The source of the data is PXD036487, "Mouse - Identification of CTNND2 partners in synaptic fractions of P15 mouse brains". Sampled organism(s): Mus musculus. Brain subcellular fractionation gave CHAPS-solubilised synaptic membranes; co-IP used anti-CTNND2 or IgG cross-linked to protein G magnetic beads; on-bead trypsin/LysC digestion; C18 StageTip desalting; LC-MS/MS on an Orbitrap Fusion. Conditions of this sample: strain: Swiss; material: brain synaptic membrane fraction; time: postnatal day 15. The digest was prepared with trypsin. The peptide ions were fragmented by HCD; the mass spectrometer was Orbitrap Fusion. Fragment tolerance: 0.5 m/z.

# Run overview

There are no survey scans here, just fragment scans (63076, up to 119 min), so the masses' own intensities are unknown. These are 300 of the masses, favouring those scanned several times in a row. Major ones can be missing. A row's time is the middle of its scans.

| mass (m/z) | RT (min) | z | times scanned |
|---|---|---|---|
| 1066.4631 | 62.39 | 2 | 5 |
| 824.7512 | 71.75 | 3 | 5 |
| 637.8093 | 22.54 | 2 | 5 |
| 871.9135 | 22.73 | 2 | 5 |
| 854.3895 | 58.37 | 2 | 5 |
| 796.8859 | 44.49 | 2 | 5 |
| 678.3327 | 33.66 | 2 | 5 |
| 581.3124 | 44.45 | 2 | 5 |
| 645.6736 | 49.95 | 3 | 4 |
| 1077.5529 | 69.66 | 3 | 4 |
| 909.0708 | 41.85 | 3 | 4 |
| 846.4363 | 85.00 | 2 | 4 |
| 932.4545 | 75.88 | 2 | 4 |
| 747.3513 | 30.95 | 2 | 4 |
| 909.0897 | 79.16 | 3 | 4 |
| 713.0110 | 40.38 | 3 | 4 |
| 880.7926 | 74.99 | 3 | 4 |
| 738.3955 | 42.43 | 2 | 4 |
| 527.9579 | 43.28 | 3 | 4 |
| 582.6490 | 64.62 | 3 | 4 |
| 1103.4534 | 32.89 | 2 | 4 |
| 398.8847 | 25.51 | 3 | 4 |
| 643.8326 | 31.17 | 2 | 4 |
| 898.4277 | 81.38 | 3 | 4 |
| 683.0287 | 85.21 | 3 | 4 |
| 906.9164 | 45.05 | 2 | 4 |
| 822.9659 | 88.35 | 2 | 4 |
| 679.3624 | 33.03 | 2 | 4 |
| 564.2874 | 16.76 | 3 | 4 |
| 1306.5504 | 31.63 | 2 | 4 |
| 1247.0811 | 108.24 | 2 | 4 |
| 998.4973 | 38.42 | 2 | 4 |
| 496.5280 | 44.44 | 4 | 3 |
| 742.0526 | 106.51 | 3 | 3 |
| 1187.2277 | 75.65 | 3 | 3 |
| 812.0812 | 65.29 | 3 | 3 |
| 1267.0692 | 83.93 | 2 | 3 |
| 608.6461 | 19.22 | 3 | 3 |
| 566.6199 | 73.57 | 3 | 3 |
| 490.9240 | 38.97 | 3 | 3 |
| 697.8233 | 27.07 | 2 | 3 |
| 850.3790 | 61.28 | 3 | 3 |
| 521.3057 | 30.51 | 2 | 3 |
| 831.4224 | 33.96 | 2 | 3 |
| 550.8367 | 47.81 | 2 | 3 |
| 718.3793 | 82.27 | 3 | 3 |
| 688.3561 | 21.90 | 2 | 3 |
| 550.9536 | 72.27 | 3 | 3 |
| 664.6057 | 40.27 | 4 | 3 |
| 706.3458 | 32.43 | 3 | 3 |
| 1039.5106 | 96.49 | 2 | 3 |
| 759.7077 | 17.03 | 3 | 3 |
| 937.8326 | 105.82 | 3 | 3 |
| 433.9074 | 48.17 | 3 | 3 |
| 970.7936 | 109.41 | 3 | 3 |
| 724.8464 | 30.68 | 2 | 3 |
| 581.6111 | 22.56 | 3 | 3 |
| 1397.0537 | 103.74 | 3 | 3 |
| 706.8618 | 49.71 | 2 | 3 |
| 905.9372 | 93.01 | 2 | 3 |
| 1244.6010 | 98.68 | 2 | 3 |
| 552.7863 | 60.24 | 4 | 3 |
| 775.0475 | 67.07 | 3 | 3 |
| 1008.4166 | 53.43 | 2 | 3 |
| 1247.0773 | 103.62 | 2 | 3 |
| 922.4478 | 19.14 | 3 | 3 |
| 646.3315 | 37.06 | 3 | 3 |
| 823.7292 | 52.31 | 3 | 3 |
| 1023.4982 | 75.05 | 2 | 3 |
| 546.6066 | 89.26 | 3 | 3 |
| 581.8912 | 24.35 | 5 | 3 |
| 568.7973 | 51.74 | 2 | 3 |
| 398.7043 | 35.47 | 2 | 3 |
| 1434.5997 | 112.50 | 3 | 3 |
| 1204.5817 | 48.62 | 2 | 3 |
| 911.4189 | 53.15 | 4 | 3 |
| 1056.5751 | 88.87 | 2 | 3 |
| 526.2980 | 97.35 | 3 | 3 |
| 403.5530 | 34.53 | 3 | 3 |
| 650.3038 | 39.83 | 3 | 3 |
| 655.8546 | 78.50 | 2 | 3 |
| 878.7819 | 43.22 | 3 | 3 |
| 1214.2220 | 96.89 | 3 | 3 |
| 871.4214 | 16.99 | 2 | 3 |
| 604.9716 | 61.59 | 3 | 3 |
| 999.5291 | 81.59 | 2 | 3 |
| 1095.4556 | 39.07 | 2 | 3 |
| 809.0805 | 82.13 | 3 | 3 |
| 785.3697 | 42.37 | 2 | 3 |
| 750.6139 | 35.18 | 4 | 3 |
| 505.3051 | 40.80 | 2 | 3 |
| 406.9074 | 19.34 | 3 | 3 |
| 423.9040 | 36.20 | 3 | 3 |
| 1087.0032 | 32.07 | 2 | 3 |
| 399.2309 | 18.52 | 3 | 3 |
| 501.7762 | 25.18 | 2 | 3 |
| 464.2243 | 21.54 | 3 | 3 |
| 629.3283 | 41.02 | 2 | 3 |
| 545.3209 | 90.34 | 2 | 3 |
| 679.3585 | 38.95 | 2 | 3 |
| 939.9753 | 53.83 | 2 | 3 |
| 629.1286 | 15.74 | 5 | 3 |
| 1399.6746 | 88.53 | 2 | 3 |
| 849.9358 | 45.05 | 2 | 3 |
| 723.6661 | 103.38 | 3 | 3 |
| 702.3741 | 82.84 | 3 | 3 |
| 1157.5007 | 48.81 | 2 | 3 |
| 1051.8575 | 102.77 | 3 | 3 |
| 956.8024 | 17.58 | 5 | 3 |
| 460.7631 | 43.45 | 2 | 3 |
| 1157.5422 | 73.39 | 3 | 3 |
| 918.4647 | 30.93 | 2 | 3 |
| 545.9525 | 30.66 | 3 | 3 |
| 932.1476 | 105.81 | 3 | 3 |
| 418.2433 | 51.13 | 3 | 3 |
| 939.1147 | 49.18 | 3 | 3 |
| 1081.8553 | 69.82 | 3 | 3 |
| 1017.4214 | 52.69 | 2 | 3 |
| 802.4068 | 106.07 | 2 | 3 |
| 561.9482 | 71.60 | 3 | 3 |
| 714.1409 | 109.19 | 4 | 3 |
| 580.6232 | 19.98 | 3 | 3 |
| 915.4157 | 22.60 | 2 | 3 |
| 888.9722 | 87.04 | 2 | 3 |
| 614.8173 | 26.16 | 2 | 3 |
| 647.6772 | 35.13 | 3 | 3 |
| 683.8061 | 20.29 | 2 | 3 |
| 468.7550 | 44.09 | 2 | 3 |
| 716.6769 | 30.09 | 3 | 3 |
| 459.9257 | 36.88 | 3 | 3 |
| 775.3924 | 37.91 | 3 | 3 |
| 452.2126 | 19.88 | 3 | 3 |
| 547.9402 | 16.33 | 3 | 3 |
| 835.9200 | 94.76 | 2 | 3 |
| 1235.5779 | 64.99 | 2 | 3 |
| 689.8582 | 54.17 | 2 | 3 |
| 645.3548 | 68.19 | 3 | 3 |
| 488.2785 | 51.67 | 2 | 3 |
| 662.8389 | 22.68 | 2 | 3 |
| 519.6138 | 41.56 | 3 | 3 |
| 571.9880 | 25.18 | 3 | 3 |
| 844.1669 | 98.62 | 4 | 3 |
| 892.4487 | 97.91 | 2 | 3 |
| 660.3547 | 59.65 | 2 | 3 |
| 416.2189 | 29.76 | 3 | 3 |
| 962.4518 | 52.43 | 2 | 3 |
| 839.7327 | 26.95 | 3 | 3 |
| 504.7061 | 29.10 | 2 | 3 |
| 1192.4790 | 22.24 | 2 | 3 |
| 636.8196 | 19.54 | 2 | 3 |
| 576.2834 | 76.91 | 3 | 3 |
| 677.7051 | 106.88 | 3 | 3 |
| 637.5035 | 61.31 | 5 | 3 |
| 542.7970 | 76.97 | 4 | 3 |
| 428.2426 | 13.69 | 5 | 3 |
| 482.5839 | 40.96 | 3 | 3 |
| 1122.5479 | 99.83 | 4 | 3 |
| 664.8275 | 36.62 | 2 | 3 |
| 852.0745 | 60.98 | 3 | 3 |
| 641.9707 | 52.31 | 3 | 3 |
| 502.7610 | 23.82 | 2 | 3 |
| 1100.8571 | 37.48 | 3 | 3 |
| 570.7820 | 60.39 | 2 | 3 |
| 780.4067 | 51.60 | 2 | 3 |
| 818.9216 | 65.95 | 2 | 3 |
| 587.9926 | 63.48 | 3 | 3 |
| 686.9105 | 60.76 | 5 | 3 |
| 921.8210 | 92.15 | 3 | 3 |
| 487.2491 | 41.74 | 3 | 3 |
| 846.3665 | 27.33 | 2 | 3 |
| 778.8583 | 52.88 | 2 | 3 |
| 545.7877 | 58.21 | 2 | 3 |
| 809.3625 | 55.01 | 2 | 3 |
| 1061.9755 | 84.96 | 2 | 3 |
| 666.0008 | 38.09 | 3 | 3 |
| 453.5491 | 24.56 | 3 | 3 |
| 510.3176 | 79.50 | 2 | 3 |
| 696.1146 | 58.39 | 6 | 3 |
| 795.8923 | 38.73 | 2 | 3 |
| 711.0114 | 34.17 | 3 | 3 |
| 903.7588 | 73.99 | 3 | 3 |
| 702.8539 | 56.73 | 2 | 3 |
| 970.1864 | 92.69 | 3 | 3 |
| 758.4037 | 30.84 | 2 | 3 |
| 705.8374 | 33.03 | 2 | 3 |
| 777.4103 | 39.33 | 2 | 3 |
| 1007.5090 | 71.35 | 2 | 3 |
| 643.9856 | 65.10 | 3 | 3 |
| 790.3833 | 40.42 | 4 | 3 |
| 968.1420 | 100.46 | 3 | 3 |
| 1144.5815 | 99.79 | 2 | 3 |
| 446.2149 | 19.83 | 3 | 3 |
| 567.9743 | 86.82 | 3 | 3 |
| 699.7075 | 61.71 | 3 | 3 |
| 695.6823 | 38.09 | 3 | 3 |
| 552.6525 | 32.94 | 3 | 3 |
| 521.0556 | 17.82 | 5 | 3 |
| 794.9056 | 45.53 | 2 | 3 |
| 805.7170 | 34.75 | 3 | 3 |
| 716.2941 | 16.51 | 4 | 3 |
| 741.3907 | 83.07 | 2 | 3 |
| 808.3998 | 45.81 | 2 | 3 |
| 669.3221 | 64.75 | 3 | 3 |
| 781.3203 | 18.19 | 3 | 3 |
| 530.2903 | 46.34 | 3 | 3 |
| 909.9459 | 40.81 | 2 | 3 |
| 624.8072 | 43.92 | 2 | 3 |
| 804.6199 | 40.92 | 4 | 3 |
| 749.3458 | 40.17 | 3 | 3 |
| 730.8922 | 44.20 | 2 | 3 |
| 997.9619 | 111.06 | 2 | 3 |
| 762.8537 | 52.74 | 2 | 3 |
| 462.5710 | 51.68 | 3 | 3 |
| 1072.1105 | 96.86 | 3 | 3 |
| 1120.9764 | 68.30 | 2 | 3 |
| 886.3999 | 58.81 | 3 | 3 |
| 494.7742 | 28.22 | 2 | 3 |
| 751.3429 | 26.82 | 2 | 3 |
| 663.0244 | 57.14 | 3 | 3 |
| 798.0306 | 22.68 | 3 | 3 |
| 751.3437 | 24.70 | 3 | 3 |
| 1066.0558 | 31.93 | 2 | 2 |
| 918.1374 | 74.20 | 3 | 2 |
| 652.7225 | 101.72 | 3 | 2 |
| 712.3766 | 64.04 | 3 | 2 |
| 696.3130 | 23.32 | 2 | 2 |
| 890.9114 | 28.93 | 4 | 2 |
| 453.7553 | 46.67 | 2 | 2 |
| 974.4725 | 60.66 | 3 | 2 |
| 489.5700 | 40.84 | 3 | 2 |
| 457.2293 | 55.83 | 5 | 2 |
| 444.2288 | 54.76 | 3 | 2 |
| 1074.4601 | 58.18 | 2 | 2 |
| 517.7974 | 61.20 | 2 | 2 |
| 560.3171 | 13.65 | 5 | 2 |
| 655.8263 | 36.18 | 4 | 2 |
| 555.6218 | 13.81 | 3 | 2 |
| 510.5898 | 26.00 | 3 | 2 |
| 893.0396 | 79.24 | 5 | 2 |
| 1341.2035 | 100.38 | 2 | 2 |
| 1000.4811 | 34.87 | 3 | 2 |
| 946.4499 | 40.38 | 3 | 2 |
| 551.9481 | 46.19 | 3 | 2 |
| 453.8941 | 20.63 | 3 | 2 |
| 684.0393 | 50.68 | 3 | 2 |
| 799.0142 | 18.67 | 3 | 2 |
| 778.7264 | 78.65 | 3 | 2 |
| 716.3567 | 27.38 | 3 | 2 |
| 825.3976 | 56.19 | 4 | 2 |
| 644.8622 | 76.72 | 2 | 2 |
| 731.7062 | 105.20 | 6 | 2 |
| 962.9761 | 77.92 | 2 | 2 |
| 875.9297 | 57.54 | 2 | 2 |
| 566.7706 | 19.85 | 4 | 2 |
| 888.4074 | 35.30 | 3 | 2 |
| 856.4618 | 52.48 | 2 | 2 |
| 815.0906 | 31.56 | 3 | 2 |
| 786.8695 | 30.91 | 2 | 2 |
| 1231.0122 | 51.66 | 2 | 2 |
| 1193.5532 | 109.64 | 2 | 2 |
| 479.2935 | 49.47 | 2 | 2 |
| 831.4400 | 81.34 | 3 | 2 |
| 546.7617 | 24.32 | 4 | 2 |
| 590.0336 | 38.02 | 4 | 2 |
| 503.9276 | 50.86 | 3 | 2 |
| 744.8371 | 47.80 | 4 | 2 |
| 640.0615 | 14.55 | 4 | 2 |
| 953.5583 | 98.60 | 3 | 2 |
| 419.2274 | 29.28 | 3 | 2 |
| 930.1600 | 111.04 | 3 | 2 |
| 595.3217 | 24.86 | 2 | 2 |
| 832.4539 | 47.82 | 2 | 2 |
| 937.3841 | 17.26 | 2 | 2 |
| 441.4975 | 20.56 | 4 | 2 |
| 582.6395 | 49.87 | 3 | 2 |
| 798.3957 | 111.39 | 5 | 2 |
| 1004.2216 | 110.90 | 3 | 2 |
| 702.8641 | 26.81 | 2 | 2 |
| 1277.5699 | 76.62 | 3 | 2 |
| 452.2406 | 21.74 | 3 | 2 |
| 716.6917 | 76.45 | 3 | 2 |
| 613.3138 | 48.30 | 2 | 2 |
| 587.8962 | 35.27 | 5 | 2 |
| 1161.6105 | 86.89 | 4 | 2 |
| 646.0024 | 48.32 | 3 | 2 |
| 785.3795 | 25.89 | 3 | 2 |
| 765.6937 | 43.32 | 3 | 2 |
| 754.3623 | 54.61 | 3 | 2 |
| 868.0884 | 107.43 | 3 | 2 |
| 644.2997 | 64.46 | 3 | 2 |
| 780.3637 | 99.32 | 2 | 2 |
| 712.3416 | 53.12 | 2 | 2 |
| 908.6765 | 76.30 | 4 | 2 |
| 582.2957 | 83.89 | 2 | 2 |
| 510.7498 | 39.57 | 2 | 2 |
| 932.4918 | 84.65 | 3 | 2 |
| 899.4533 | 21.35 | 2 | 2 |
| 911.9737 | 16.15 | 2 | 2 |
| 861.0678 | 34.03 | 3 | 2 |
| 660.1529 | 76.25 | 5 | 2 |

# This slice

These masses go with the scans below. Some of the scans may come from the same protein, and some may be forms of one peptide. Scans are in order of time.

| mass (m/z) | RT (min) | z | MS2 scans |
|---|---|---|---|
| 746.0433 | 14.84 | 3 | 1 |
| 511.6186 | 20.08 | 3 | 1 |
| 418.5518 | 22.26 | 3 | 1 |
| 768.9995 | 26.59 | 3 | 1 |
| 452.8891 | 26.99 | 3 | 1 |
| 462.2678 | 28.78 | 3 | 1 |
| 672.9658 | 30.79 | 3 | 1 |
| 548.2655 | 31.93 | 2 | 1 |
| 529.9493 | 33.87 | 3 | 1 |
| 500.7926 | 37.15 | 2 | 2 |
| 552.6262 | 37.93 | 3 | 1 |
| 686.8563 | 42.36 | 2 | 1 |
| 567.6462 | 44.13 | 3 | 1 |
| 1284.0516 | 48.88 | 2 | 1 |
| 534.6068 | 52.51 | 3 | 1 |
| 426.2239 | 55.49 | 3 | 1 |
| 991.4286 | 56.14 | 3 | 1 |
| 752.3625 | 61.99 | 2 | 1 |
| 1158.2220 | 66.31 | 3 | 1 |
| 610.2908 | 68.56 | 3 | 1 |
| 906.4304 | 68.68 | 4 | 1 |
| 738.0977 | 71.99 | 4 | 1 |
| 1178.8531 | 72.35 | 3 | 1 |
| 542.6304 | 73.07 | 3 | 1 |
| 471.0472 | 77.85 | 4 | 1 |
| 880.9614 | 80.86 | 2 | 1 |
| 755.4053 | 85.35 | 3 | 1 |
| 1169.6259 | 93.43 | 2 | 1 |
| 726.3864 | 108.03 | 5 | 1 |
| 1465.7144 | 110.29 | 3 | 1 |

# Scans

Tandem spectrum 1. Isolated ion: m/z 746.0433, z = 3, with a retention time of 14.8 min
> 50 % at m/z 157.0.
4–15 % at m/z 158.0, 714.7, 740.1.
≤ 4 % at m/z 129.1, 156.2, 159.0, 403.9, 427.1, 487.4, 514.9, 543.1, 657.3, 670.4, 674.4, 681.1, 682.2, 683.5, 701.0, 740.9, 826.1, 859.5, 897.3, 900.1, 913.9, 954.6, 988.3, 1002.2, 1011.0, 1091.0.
Annotated peaks:
- y20++, 1011.0
- y20+++, 674.4
- y1-H2O, 157.0
Ranked matches:
1) QSLGSDRASVTSTSTSKPSSPR [0.60]

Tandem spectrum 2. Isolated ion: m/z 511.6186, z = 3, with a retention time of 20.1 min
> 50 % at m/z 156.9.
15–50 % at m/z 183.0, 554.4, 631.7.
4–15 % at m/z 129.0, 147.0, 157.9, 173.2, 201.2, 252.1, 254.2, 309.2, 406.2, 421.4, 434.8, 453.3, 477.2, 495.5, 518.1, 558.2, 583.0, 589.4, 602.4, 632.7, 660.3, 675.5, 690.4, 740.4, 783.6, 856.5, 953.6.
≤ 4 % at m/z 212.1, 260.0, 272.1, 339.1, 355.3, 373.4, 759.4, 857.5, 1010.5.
Annotated peaks:
- y1, 147.0
- y5, 518.1
- y6, 589.4
- y7, 660.3
- y8, 759.4
- y9, 856.5
- y10, 953.6
- y10++, 477.2
- y11, 1010.5
- y12++, 554.4
- y13++, 583.0
- y14++, 631.7
- b2, 201.2
- b3, 272.1
- b2-H2O, 183.0
- a2, 173.2
- y9 isotope, 857.5
Ranked matches:
1) VTAPGPGPPVAAGGKEK [0.99]

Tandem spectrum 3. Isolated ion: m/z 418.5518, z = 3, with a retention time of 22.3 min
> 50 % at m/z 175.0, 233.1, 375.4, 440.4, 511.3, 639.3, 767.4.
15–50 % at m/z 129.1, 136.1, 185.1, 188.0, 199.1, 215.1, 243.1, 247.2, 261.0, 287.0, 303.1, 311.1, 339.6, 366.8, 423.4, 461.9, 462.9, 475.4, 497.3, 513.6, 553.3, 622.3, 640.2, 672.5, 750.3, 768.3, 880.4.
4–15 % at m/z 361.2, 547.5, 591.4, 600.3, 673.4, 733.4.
Annotated peaks:
- y1, 175.0
- y2, 303.1
- y4, 511.3
- y5, 639.3
- y6, 767.4
- y7, 880.4
- y8++, 497.3
- b2, 261.0
- y5-NH3, 622.3
- y6-NH3, 750.3
- b2-H2O, 243.1
- a2, 233.1
- y3 or y7++, 440.4
- y5 isotope, 640.2
- y6 isotope, 768.3
Ranked matches:
1) MELLQQAHQR [0.99]

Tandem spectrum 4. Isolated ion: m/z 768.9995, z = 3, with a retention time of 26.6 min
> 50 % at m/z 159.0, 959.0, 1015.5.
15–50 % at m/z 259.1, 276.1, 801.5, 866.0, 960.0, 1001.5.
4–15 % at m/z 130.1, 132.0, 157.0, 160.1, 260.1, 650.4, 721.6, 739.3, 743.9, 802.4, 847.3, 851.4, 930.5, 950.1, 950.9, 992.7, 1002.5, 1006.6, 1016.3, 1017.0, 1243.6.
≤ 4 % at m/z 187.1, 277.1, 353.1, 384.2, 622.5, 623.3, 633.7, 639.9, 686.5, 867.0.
Annotated peaks:
- y2, 276.1
- b3, 353.1
- b7, 847.3
- b11, 1243.6
- b12++, 686.5
- b13++, 743.9
- b14++, 801.5
- b15++, 866.0
- b16++, 930.5
- b17++, 959.0
- b18++, 1015.5
- b17-H2O++, 950.1
- b18-H2O++, 1006.6
- immonium W, 159.0
Ranked matches:
1) SQHSNHRPSPDQDDEEGIWA [0.99]

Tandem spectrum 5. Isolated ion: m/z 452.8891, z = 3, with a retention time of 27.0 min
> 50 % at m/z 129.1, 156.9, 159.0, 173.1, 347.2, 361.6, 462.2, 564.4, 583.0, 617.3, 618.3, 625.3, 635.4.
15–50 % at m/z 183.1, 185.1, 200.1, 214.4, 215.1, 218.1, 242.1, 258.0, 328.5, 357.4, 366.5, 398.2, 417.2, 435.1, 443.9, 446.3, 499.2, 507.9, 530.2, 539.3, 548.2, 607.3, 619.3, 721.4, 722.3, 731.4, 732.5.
Annotated peaks:
- y3, 347.2
- y4, 462.2
- y5, 625.3
- y6, 722.3
- y6++, 361.6
- b3, 435.1
- b3++, 218.1
- b4, 548.2
- b5, 635.4
- b6++, 366.5
- y2-H2O, 258.0
- b3-H2O, 417.2
- b4-H2O, 530.2
Ranked matches:
1) YRDISPYDATR [0.99]

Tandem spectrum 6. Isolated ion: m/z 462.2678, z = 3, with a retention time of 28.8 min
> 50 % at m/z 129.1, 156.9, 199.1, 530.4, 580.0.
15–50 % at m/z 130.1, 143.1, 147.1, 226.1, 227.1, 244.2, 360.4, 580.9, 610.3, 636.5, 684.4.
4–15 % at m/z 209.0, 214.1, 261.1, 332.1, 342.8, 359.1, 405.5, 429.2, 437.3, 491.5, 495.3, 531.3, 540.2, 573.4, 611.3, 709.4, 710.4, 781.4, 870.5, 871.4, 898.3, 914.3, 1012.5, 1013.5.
Annotated peaks:
- y1, 147.1
- y2, 261.1
- y3, 332.1
- y7++, 359.1
- y8++, 437.3
- y10++, 530.4
- y11++, 580.0
- y12++, 636.5
- b2, 227.1
- b7, 781.4
- y1-H2O, 129.1
- b2-H2O, 209.0
- a2, 199.1
Ranked matches:
1) LLVADRINGTANK [0.99]

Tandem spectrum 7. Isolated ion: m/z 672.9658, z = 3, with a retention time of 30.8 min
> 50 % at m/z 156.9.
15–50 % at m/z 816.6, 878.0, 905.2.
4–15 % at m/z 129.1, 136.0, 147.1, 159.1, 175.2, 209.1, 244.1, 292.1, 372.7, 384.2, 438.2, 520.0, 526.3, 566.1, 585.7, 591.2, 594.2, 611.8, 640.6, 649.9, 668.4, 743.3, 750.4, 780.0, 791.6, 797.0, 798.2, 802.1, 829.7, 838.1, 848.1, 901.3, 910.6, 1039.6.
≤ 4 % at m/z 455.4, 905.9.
Annotated peaks: no assignments
Ranked matches: unidentified

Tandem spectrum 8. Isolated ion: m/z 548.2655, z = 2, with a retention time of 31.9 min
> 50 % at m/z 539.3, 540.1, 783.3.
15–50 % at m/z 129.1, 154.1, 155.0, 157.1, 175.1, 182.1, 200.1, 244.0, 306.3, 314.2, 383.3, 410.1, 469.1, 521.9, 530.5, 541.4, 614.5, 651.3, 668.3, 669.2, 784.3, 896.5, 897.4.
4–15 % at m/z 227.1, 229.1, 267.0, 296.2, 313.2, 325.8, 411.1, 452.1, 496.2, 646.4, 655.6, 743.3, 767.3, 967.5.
Annotated peaks:
- y1, 175.1
- y2, 306.3
- y3, 469.1
- y5, 668.3
- y6, 783.3
- y7, 896.5
- y8, 967.5
- b2, 200.1
- b3, 313.2
- y1-H2O, 157.1
- y5-NH3, 651.3
- y6-H2O++, 383.3
- b2-H2O, 182.1
- b3-NH3, 296.2
- b4-H2O, 410.1
- prec-H2O++, 539.3
- y5 isotope, 669.2
- y6 isotope, 784.3
- y7 isotope, 897.4
Ranked matches:
1) QALDQAYMR [0.99]

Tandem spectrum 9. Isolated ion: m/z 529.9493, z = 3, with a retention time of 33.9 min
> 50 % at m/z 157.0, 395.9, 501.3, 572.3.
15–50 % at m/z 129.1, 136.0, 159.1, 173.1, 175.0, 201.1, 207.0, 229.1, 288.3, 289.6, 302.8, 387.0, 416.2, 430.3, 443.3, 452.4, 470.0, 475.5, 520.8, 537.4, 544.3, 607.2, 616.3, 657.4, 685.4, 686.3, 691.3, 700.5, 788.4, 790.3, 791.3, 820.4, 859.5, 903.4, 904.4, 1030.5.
Annotated peaks:
- y1, 175.0
- y2, 288.3
- y4, 430.3
- y5, 501.3
- y6, 572.3
- y7, 685.4
- y14++, 657.4
- b6++, 302.8
- b8, 790.3
- b8++, 395.9
- b9, 903.4
- b9++, 452.4
- b11++, 544.3
- y1-H2O, 157.0
- b9-H2O++, 443.3
- y7 isotope, 686.3
- b8 isotope, 791.3
- b9 isotope, 904.4
Ranked matches:
1) HHGSGQEGLLAAAALR [0.99]

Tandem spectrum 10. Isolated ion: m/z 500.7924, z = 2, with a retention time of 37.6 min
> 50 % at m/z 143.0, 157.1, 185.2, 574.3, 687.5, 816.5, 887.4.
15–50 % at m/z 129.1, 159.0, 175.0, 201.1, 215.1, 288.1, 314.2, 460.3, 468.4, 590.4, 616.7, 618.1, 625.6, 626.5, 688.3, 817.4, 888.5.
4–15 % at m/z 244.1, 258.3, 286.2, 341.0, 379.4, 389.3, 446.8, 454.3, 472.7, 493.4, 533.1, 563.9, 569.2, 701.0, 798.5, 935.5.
Annotated peaks:
- y1, 175.0
- y2, 288.1
- y3, 389.3
- y4, 460.3
- y5, 574.3
- y6, 687.5
- y7, 816.5
- y8, 887.4
- b2, 185.2
- b3, 314.2
- a2, 157.1
- a3, 286.2
- y7-H2O or a8, 798.5
- y6 isotope, 688.3
- y7 isotope, 817.4
- y8 isotope, 888.5
Ranked matches:
1) IAELNATIR [0.99]

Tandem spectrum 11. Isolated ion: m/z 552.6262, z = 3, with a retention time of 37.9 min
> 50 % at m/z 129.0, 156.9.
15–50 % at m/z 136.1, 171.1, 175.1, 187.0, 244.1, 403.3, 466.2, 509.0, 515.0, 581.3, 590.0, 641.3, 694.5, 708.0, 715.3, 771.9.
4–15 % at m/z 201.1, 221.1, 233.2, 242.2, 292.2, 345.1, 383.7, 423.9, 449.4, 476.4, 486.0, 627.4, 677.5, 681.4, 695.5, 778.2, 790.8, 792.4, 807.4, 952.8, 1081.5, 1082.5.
Annotated peaks:
- y3, 466.2
- y4, 581.3
- y5, 694.5
- y8, 1081.5
- y11++, 708.0
- y12++, 771.9
- b2, 242.2
- y1-H2O, 129.0
- b11++ or y5-NH3, 677.5
- immonium Y, 136.1
Ranked matches:
1) IKGYLEEELDYRK [0.99]

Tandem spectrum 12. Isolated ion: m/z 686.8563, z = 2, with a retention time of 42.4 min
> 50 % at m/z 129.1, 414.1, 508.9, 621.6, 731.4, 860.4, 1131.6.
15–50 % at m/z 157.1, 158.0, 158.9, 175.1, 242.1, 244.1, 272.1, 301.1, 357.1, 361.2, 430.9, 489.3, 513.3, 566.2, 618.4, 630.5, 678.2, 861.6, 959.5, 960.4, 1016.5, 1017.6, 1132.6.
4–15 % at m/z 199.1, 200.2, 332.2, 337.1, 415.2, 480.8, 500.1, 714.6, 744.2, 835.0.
Annotated peaks:
- y1, 175.1
- y3, 361.2
- y4, 489.3
- y5, 618.4
- y6, 731.4
- y7, 860.4
- y7++, 430.9
- y8, 959.5
- y8++, 480.8
- y9, 1016.5
- y9++, 508.9
- y10, 1131.6
- y10++, 566.2
- y11++, 630.5
- b2, 242.1
- b3, 357.1
- b4, 414.1
- b5, 513.3
- y1-H2O, 157.1
- prec-H2O++, 678.2
- b4 isotope, 415.2
- y7 isotope, 861.6
- y9 isotope, 1017.6
- y10 isotope, 1132.6
Ranked matches:
1) (ac)-AQDGVELEKSVR [0.99]

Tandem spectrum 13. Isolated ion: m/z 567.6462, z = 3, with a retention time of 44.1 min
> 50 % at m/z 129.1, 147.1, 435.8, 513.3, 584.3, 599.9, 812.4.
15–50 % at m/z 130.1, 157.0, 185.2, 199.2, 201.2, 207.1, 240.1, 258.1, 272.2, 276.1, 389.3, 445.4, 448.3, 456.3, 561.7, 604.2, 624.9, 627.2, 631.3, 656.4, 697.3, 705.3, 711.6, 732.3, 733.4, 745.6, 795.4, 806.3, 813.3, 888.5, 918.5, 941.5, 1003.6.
Annotated peaks:
- y1, 147.1
- y2, 276.1
- y3, 389.3
- y5, 631.3
- y7, 888.5
- y8, 1003.6
- b2, 272.2
- b4, 456.3
- b5, 513.3
- b6, 584.3
- b7, 697.3
- b8, 812.4
- b9, 941.5
- b11++, 599.9
- b12++, 656.4
- b8-NH3, 795.4
- a1 or y1-H2O, 129.1
- b8 isotope, 813.3
Ranked matches:
1) RDLAGALDEKELIEK at M+1 [0.90]

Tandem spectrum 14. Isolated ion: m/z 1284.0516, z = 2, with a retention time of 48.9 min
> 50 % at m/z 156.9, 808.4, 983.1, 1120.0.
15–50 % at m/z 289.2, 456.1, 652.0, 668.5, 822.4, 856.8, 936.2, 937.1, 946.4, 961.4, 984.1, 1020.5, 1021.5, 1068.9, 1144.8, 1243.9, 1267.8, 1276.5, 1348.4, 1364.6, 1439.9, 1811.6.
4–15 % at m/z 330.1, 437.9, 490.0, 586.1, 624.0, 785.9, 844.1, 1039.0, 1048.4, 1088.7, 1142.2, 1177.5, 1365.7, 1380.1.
Annotated peaks:
- y2, 289.2
- y7, 808.4
- y9, 1020.5
- y12, 1364.6
- y18++, 983.1
- y21++, 1120.0
- b3, 330.1
- b5-H2O, 456.1
- y9 isotope, 1021.5
- y12 isotope, 1365.7
Ranked matches:
1) (ac)-ATDSGEPASTEDSEKPDGVSFENR [0.90]

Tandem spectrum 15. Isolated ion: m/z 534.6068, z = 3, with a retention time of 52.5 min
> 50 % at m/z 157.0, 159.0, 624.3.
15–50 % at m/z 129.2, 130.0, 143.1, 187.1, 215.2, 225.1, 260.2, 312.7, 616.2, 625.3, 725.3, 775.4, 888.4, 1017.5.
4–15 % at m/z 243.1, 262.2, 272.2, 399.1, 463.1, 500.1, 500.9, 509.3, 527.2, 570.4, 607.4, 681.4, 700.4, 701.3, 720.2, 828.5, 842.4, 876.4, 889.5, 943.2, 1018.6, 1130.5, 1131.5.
Annotated peaks:
- y2, 262.2
- y3, 399.1
- y4, 527.2
- y5, 624.3
- y5++, 312.7
- y6, 725.3
- y7, 888.4
- y8, 1017.5
- y9, 1130.5
- y10++, 616.2
- y11-H2O++, 700.4
- a2 or y1-H2O, 157.0
- y8++ or y4-H2O, 509.3
- y10-H2O++ or y5-NH3, 607.4
- immonium W, 159.0
- y5 isotope, 625.3
- y8 isotope, 1018.6
- y9 isotope, 1131.5
Ranked matches:
1) ALWTLEYTPQHSR [0.99]

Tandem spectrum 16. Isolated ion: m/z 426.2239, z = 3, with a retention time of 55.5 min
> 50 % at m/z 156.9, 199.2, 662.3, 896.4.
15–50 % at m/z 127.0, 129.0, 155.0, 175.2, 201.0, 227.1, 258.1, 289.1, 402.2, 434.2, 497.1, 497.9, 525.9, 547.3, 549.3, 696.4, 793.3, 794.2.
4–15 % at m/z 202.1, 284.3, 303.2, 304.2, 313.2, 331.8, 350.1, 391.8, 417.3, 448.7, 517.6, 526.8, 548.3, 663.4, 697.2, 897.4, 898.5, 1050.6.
Annotated peaks:
- y1, 175.2
- y2, 303.2
- y3, 434.2
- y4, 547.3
- y5, 662.3
- y5++, 331.8
- y6, 793.3
- y7, 896.4
- y7++, 448.7
- y8++, 497.1
- y9, 1050.6
- y9++, 525.9
- b2, 227.1
- b3, 284.3
- y3-NH3, 417.3
- a2, 199.2
- y4 isotope, 548.3
- y5 isotope, 663.4
- y6 isotope, 794.2
- y7 isotope, 897.4
Ranked matches:
1) LLGPCMDIMKR [0.99]

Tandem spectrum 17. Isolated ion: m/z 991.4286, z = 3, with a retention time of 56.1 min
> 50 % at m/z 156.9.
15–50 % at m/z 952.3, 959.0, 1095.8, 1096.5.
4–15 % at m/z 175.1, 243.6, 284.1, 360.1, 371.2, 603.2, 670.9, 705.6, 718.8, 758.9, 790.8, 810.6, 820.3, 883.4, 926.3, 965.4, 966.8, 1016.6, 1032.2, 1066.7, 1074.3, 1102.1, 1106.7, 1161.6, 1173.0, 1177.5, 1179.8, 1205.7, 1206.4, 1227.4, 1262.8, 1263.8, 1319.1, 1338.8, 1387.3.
Annotated peaks:
- y1, 175.1
- y3, 360.1
- y13++, 718.8
- y15++, 820.3
- y17++, 952.3
- y18++, 1016.6
- y19++, 1066.7
- y20++, 1095.8
- y21++, 1177.5
- y22++, 1205.7
- y1-H2O, 156.9
- b6-NH3, 603.2
- b23-H2O++ or y23++, 1262.8
Ranked matches:
1) DGFQDGYGTETYSDGGTYQGQWQAGKR [0.90]

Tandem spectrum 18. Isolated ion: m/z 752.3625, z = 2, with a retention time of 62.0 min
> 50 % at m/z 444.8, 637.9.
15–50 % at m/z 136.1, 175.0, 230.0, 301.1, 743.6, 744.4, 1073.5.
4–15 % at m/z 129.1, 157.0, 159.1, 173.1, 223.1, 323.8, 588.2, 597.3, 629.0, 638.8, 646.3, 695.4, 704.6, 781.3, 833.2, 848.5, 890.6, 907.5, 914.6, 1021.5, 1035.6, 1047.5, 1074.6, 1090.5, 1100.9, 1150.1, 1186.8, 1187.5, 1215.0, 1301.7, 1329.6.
Annotated peaks:
- y1, 175.0
- y4, 646.3
- y6++, 444.8
- y8, 1090.5
- y10++, 637.9
- y11++, 695.4
- b2, 230.0
- b3, 301.1
- b11, 1329.6
- y1-H2O, 157.0
- y8-NH3, 1073.5
- y10-H2O++, 629.0
- a6, 588.2
- a11, 1301.7
- prec-H2O++, 743.6
- immonium W, 159.1
- y8-NH3 isotope, 1074.6
Ranked matches:
1) NDALSDLERWER [0.99]

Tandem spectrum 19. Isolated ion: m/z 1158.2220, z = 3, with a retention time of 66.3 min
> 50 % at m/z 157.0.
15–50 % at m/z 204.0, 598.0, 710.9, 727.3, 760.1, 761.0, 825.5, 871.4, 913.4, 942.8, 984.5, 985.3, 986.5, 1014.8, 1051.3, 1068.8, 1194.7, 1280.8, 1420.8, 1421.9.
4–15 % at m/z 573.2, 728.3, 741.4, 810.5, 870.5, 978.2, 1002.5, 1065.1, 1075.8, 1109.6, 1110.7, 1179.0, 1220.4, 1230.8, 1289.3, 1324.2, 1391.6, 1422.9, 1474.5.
Annotated peaks:
- y8, 870.5
- y12, 1194.7
- y12++, 598.0
- y14, 1420.8
- y14++, 710.9
- y25++, 1280.8
- b8, 727.3
- b9, 913.4
- b10, 984.5
- b21++, 1075.8
- b3++ or y1-H2O, 157.0
- b8 isotope, 728.3
- b10 isotope, 985.3
Ranked matches:
1) HSSSGSLAWAPDDEVEADVVPEPVAGAQPAAEKR [0.90]

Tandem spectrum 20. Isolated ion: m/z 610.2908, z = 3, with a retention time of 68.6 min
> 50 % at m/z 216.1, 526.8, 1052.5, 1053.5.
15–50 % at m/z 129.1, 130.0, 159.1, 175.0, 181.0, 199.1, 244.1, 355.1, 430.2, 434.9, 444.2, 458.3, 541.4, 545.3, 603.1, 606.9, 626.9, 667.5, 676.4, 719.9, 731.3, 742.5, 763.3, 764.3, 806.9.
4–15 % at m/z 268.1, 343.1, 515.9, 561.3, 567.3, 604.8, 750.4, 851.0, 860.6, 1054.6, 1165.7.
Annotated peaks:
- y1, 175.0
- y2++, 181.0
- y3, 458.3
- y4, 545.3
- y5, 731.3
- y6++, 434.9
- y8, 1052.5
- y8++, 526.8
- y9, 1165.7
- y10++, 626.9
- y11++, 719.9
- y12++, 763.3
- y13++, 806.9
- b2, 216.1
- b2-NH3, 199.1
- immonium W, 159.1
- y8 isotope, 1053.5
Ranked matches:
1) SQSSWSLPSHWSPWR at M+1 [0.99]

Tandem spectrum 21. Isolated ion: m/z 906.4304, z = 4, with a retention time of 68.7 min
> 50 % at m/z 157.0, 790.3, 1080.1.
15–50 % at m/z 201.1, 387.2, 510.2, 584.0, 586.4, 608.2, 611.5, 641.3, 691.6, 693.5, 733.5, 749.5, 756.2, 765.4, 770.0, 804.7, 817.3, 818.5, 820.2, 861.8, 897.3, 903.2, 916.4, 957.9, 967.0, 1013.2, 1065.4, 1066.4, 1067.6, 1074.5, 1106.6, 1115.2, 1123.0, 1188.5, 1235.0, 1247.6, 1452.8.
Annotated peaks:
- y4, 510.2
- y5, 641.3
- y8, 916.4
- y11, 1247.6
- b10, 1106.6
- b11++, 611.5
- b14++, 790.3
- b15++, 818.5
- b17++, 957.9
- b20++, 1123.0
- b21++, 1188.5
- b24+++, 903.2
- b18-H2O++, 1013.2
- b2-H2O or y1-H2O, 157.0
- b13++ or y13++, 733.5
Ranked matches:
1) SSKPIKRPVLDPFIGYDEDSMDSETSSMTSFR [0.90]

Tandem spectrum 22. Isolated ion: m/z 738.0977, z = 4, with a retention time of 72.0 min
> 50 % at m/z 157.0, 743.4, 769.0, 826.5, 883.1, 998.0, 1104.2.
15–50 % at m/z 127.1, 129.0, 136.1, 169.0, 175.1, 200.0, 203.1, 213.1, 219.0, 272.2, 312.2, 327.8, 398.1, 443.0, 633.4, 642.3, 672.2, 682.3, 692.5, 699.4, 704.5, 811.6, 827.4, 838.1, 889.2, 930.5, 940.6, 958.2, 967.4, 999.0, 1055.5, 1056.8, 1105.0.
Annotated peaks:
- y1, 175.1
- y13++, 769.0
- y14++, 826.5
- y15++, 883.1
- y16++, 940.6
- y17++, 998.0
- y18++, 1055.5
- y19++, 1104.2
- b6, 642.3
- b7, 743.4
- y12++ or y18+++, 704.5
Ranked matches:
1) TDRTPATPDDDLDESLAAEESELRFR [0.90]

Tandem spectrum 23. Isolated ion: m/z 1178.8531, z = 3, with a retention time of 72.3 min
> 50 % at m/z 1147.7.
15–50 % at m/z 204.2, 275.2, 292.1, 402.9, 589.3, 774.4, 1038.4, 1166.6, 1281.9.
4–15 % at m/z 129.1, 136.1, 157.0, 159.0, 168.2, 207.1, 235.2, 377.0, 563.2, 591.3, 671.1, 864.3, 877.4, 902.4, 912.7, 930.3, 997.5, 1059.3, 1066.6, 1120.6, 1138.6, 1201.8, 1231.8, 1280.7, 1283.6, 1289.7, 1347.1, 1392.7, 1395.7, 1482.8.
Annotated peaks:
- y2, 204.2
- y3, 275.2
- y5, 589.3
- y7, 774.4
- y8, 902.4
- y12, 1280.7
- y13, 1395.7
- y14, 1482.8
- b2, 235.2
- b3, 292.1
- b5, 591.3
- b9, 1038.4
- b21-H2O++, 1147.7
- a2, 207.1
- a5, 563.2
- a10, 1138.6
- y1-H2O or y3-H2O++, 129.1
- y10 or b10, 1166.6
- immonium Y, 136.1
- immonium W, 159.0
Ranked matches:
1) YAGLWKDGFQDGYGTETYSDGGTYQGQWQAGK [0.90]

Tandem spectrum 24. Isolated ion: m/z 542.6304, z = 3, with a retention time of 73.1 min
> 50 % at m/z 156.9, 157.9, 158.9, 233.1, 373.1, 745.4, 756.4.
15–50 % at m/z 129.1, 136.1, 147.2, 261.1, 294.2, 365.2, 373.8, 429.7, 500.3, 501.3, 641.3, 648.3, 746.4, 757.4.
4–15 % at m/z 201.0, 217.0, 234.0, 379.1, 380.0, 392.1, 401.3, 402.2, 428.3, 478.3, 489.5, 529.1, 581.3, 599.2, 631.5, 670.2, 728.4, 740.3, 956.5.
Annotated peaks:
- y1, 147.2
- y2, 294.2
- y3, 365.2
- y4, 478.3
- y5, 641.3
- y6, 756.4
- y8, 956.5
- y12++, 728.4
- b4, 428.3
- b11++, 631.5
- b13++, 740.3
- y1-H2O, 129.1
- b7++ or y6++, 379.1
- immonium Y, 136.1
Ranked matches:
1) LGKELESLDYLAFK [0.99]

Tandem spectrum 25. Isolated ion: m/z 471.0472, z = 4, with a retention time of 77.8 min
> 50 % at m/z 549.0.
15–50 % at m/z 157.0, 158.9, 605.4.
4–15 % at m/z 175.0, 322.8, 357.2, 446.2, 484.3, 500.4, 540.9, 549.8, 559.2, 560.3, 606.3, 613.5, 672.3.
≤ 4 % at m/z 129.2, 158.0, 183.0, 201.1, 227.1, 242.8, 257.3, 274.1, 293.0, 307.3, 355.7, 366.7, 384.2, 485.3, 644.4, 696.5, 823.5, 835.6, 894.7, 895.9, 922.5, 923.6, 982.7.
Annotated peaks:
- y1, 175.0
- y2, 274.1
- y4, 484.3
- y4++, 242.8
- y6, 696.5
- y8++, 500.4
- y9++, 549.0
- y10++, 605.4
- b4, 446.2
- b5, 559.2
- b6, 672.3
- y1-H2O or b3-H2O++, 157.0
- y4 isotope, 485.3
- b5 isotope, 560.3
Ranked matches:
1) TTKDIILPFRVIPLVR [0.99]

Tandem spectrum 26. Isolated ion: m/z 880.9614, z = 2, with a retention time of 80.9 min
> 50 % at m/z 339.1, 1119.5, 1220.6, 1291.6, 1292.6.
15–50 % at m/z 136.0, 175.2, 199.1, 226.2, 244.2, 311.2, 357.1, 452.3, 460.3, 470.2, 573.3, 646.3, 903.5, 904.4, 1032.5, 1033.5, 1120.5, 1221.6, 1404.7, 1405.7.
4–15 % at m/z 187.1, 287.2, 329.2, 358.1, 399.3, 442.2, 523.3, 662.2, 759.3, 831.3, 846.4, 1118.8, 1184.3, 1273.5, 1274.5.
Annotated peaks:
- y1, 175.2
- y4, 460.3
- y5, 646.3
- y6, 759.3
- y7, 846.4
- y8, 903.5
- y9, 1032.5
- y10, 1119.5
- y11, 1220.6
- y12, 1291.6
- y13, 1404.7
- b3, 244.2
- b4, 357.1
- b5, 470.2
- y12-NH3, 1274.5
- b3-H2O, 226.2
- b4-H2O, 339.1
- b6-H2O, 523.3
- a4, 329.2
- y4-H2O or a5, 442.2
- b5-H2O or y8++, 452.3
- b4 isotope, 358.1
- y8 isotope, 904.4
- y9 isotope, 1033.5
- y10 isotope, 1120.5
- y11 isotope, 1221.6
- y12 isotope, 1292.6
- y13 isotope, 1405.7
Ranked matches:
1) AATIIATSEGSLWGLDR [0.99]

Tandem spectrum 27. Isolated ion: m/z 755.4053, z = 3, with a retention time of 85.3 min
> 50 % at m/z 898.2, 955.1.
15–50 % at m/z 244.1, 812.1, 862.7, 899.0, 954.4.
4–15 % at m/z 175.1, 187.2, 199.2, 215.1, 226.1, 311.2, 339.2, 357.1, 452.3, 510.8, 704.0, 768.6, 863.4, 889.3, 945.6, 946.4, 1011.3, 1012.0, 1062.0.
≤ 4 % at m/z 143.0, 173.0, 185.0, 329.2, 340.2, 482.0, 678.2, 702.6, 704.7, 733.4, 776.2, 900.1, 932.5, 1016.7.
Against scan 26, the neutral mass is about 503.29 Da heavier. Shared peaks include scan 26's b3, b4 and y1.
Annotated peaks:
- y1, 175.1
- y5, 678.2
- y12++, 704.0
- y13++, 768.6
- y14++, 812.1
- y15++, 862.7
- y16++, 898.2
- y17++, 954.4
- y18++, 1011.3
- y19++, 1062.0
- b2, 143.0
- b3, 244.1
- b4, 357.1
- b3-H2O, 226.1
- b4-H2O, 339.2
- b5-H2O, 452.3
- a4, 329.2
- y8-NH3 or y17-NH3++, 946.4
Ranked matches:
1) AATIIATSEGSLWGLDRVTFR [0.99]

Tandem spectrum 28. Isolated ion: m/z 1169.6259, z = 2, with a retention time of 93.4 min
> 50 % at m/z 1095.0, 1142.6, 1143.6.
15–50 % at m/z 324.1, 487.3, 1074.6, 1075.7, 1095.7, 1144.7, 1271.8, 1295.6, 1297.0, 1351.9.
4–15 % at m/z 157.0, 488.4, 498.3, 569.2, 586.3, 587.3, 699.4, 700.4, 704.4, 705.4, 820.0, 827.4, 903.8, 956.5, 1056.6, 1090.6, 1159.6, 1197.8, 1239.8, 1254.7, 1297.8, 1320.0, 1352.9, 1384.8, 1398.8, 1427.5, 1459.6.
Annotated peaks:
- y6, 704.4
- y10, 1142.6
- b6, 586.3
- b7, 699.4
- b8, 827.4
- y1-H2O, 157.0
- b5-NH3, 498.3
- b6-NH3, 569.2
- a5, 487.3
Ranked matches:
1) ISGQEAIQQLQPPEDGLFLVR [0.90]

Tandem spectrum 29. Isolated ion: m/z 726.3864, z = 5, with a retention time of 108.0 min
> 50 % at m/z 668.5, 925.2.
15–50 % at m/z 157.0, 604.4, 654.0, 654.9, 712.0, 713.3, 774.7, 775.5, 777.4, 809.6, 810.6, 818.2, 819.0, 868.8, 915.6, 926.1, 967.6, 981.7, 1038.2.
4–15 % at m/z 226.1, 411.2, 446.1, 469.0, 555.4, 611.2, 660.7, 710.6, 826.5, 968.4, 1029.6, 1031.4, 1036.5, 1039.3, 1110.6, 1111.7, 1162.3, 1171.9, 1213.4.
Annotated peaks:
- y5, 555.4
- y7, 713.3
- y8, 826.5
- y11, 1110.6
- y13++, 668.5
- y14++, 712.0
- y15++, 777.4
- b9++, 604.4
- b10++, 654.0
- b11++, 710.6
- b13++, 818.2
- b16++, 981.7
- b17++, 1038.2
- y1-H2O, 157.0
- y10-NH3, 1036.5
- b12++ or y22+++, 774.7
- b13-H2O++ or y8-NH3, 809.6
- b15++ or y9, 925.2
- y11 isotope, 1111.7
Ranked matches:
1) YRRNELFLDVLESVNLLMSPQGQVLSAHVSGR [0.90]

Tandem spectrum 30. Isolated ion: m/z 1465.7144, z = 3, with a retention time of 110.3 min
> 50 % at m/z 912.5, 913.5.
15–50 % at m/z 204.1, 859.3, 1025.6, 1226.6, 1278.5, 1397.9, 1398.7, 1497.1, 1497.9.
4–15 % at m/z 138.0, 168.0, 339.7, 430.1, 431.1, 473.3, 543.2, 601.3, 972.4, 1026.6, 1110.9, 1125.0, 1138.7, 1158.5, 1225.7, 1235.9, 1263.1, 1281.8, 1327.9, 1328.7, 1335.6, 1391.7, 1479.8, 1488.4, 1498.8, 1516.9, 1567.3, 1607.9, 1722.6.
Annotated peaks:
- y4, 473.3
- y5, 601.3
- y8, 912.5
- y9, 1025.6
- y10, 1138.7
- y11, 1225.7
- y13, 1397.9
- y24++, 1335.6
- y27++, 1497.1
- b4, 430.1
- b5, 543.2
- b8, 859.3
- b9, 972.4
- b11, 1158.5
- b22++, 1235.9
- y14-NH3, 1479.8
- b22-H2O++, 1226.6
- y8 isotope, 913.5
- y9 isotope, 1026.6
Ranked matches:
1) DGQELSNDLDAQDPPEDMKQDQDIQAVATSLLPLTQANLR at M+2 [0.85]

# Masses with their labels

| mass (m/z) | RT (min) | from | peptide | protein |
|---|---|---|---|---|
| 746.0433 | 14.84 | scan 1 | QSLGSDRASVTSTSTSKPSSPR (uncertain) | Usp31, if the peptide is right |
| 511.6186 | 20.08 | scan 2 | VTAPGPGPPVAAGGKEK | Usp31 |
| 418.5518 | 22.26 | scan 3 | MELLQQAHQR | Jakmip2 |
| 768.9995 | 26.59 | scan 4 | SQHSNHRPSPDQDDEEGIWA | Erc2 |
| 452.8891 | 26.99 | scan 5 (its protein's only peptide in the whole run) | YRDISPYDATR | Ptpn4 (rests on one peptide) |
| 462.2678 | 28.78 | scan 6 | LLVADRINGTANK | Celf2 |
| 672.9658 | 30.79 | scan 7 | unknown | - |
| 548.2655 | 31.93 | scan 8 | QALDQAYMR | Jakmip2 |
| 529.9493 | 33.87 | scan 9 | HHGSGQEGLLAAAALR | Matk |
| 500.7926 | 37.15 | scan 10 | IAELNATIR | Jakmip2 |
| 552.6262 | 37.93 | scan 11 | IKGYLEEELDYRK | Jakmip2 |
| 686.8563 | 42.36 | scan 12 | (ac)-AQDGVELEKSVR | Shfl |
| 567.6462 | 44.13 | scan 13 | RDLAGALDEKELIEK at M+1 | - |
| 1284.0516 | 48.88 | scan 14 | (ac)-ATDSGEPASTEDSEKPDGVSFENR | Wnk3 |
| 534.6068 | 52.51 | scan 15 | ALWTLEYTPQHSR | Usp31 |
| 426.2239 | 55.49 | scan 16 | LLGPCMDIMKR | Prkar2a |
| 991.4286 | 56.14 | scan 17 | DGFQDGYGTETYSDGGTYQGQWQAGKR | Jph4 |
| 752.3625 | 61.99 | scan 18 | NDALSDLERWER | Agap1 |
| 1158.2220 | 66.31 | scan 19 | HSSSGSLAWAPDDEVEADVVPEPVAGAQPAAEKR | Agap1 |
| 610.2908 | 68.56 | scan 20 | SQSSWSLPSHWSPWR at M+1 | Usp31 |
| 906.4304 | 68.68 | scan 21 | SSKPIKRPVLDPFIGYDEDSMDSETSSMTSFR | Jakmip2 |
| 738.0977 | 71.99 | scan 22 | TDRTPATPDDDLDESLAAEESELRFR | Jakmip2 |
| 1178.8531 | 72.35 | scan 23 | YAGLWKDGFQDGYGTETYSDGGTYQGQWQAGK | Jph4 |
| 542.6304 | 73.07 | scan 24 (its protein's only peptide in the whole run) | LGKELESLDYLAFK | Ctnna3 (rests on one peptide) |
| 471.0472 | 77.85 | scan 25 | TTKDIILPFRVIPLVR | Ap2m1 |
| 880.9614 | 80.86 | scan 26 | AATIIATSEGSLWGLDR | Prkar2a |
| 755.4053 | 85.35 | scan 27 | AATIIATSEGSLWGLDRVTFR | Prkar2a |
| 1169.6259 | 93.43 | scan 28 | ISGQEAIQQLQPPEDGLFLVR | Matk |
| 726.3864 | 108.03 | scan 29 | YRRNELFLDVLESVNLLMSPQGQVLSAHVSGR | Ap2m1 |
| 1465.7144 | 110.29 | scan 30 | DGQELSNDLDAQDPPEDMKQDQDIQAVATSLLPLTQANLR at M+2 | Shfl |

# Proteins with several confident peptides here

- Scans 2, 15 and 20: 3 peptides of ubiquitinyl hydrolase 1 (Usp31, E9Q6Y8). These scans cover residues 4-20, 191-203 and 672-686 of its 1344 residues. Scan 1 may belong here too.
- Scans 3, 8, 10, 11, 21 and 22: 6 peptides of Janus kinase and microtubule interacting protein 2 (Jakmip2, D3YXK0). These scans cover residues 288-296, 422-479, 694-715 and 774-783 of its 820 residues.
- Scans 9 and 28: 2 peptides of Megakaryocyte-associated tyrosine-protein kinase (Matk, P41242). These scans cover residues 89-104 and 125-145 of its 505 residues.
- Scans 12 and 30: 2 peptides of Shiftless antiviral inhibitor of ribosomal frameshifting protein homolog (Shfl, Q8CAK3). These scans cover residues 2-13 and 54-93 of its 290 residues.
- Scans 16, 26 and 27: 3 peptides of cAMP-dependent protein kinase type II-alpha regulatory subunit (Prkar2a, P12367). These scans cover residues 215-235 and 367-377 of its 401 residues.
- Scans 17 and 23: 2 peptides of Junctophilin-4 (Jph4, Q80WT0). These scans cover residues 106-138 of its 628 residues.
- Scans 18 and 19: 2 peptides of Arf-GAP with GTPase, ANK repeat and PH domain-containing protein 1 (Agap1, E9Q3K3). These scans cover residues 161-194 and 206-217 of its 1056 residues.
- Scans 25 and 29: 2 peptides of AP-2 complex subunit mu (Ap2m1, P84091). These scans cover residues 168-199 and 279-294 of its 435 residues.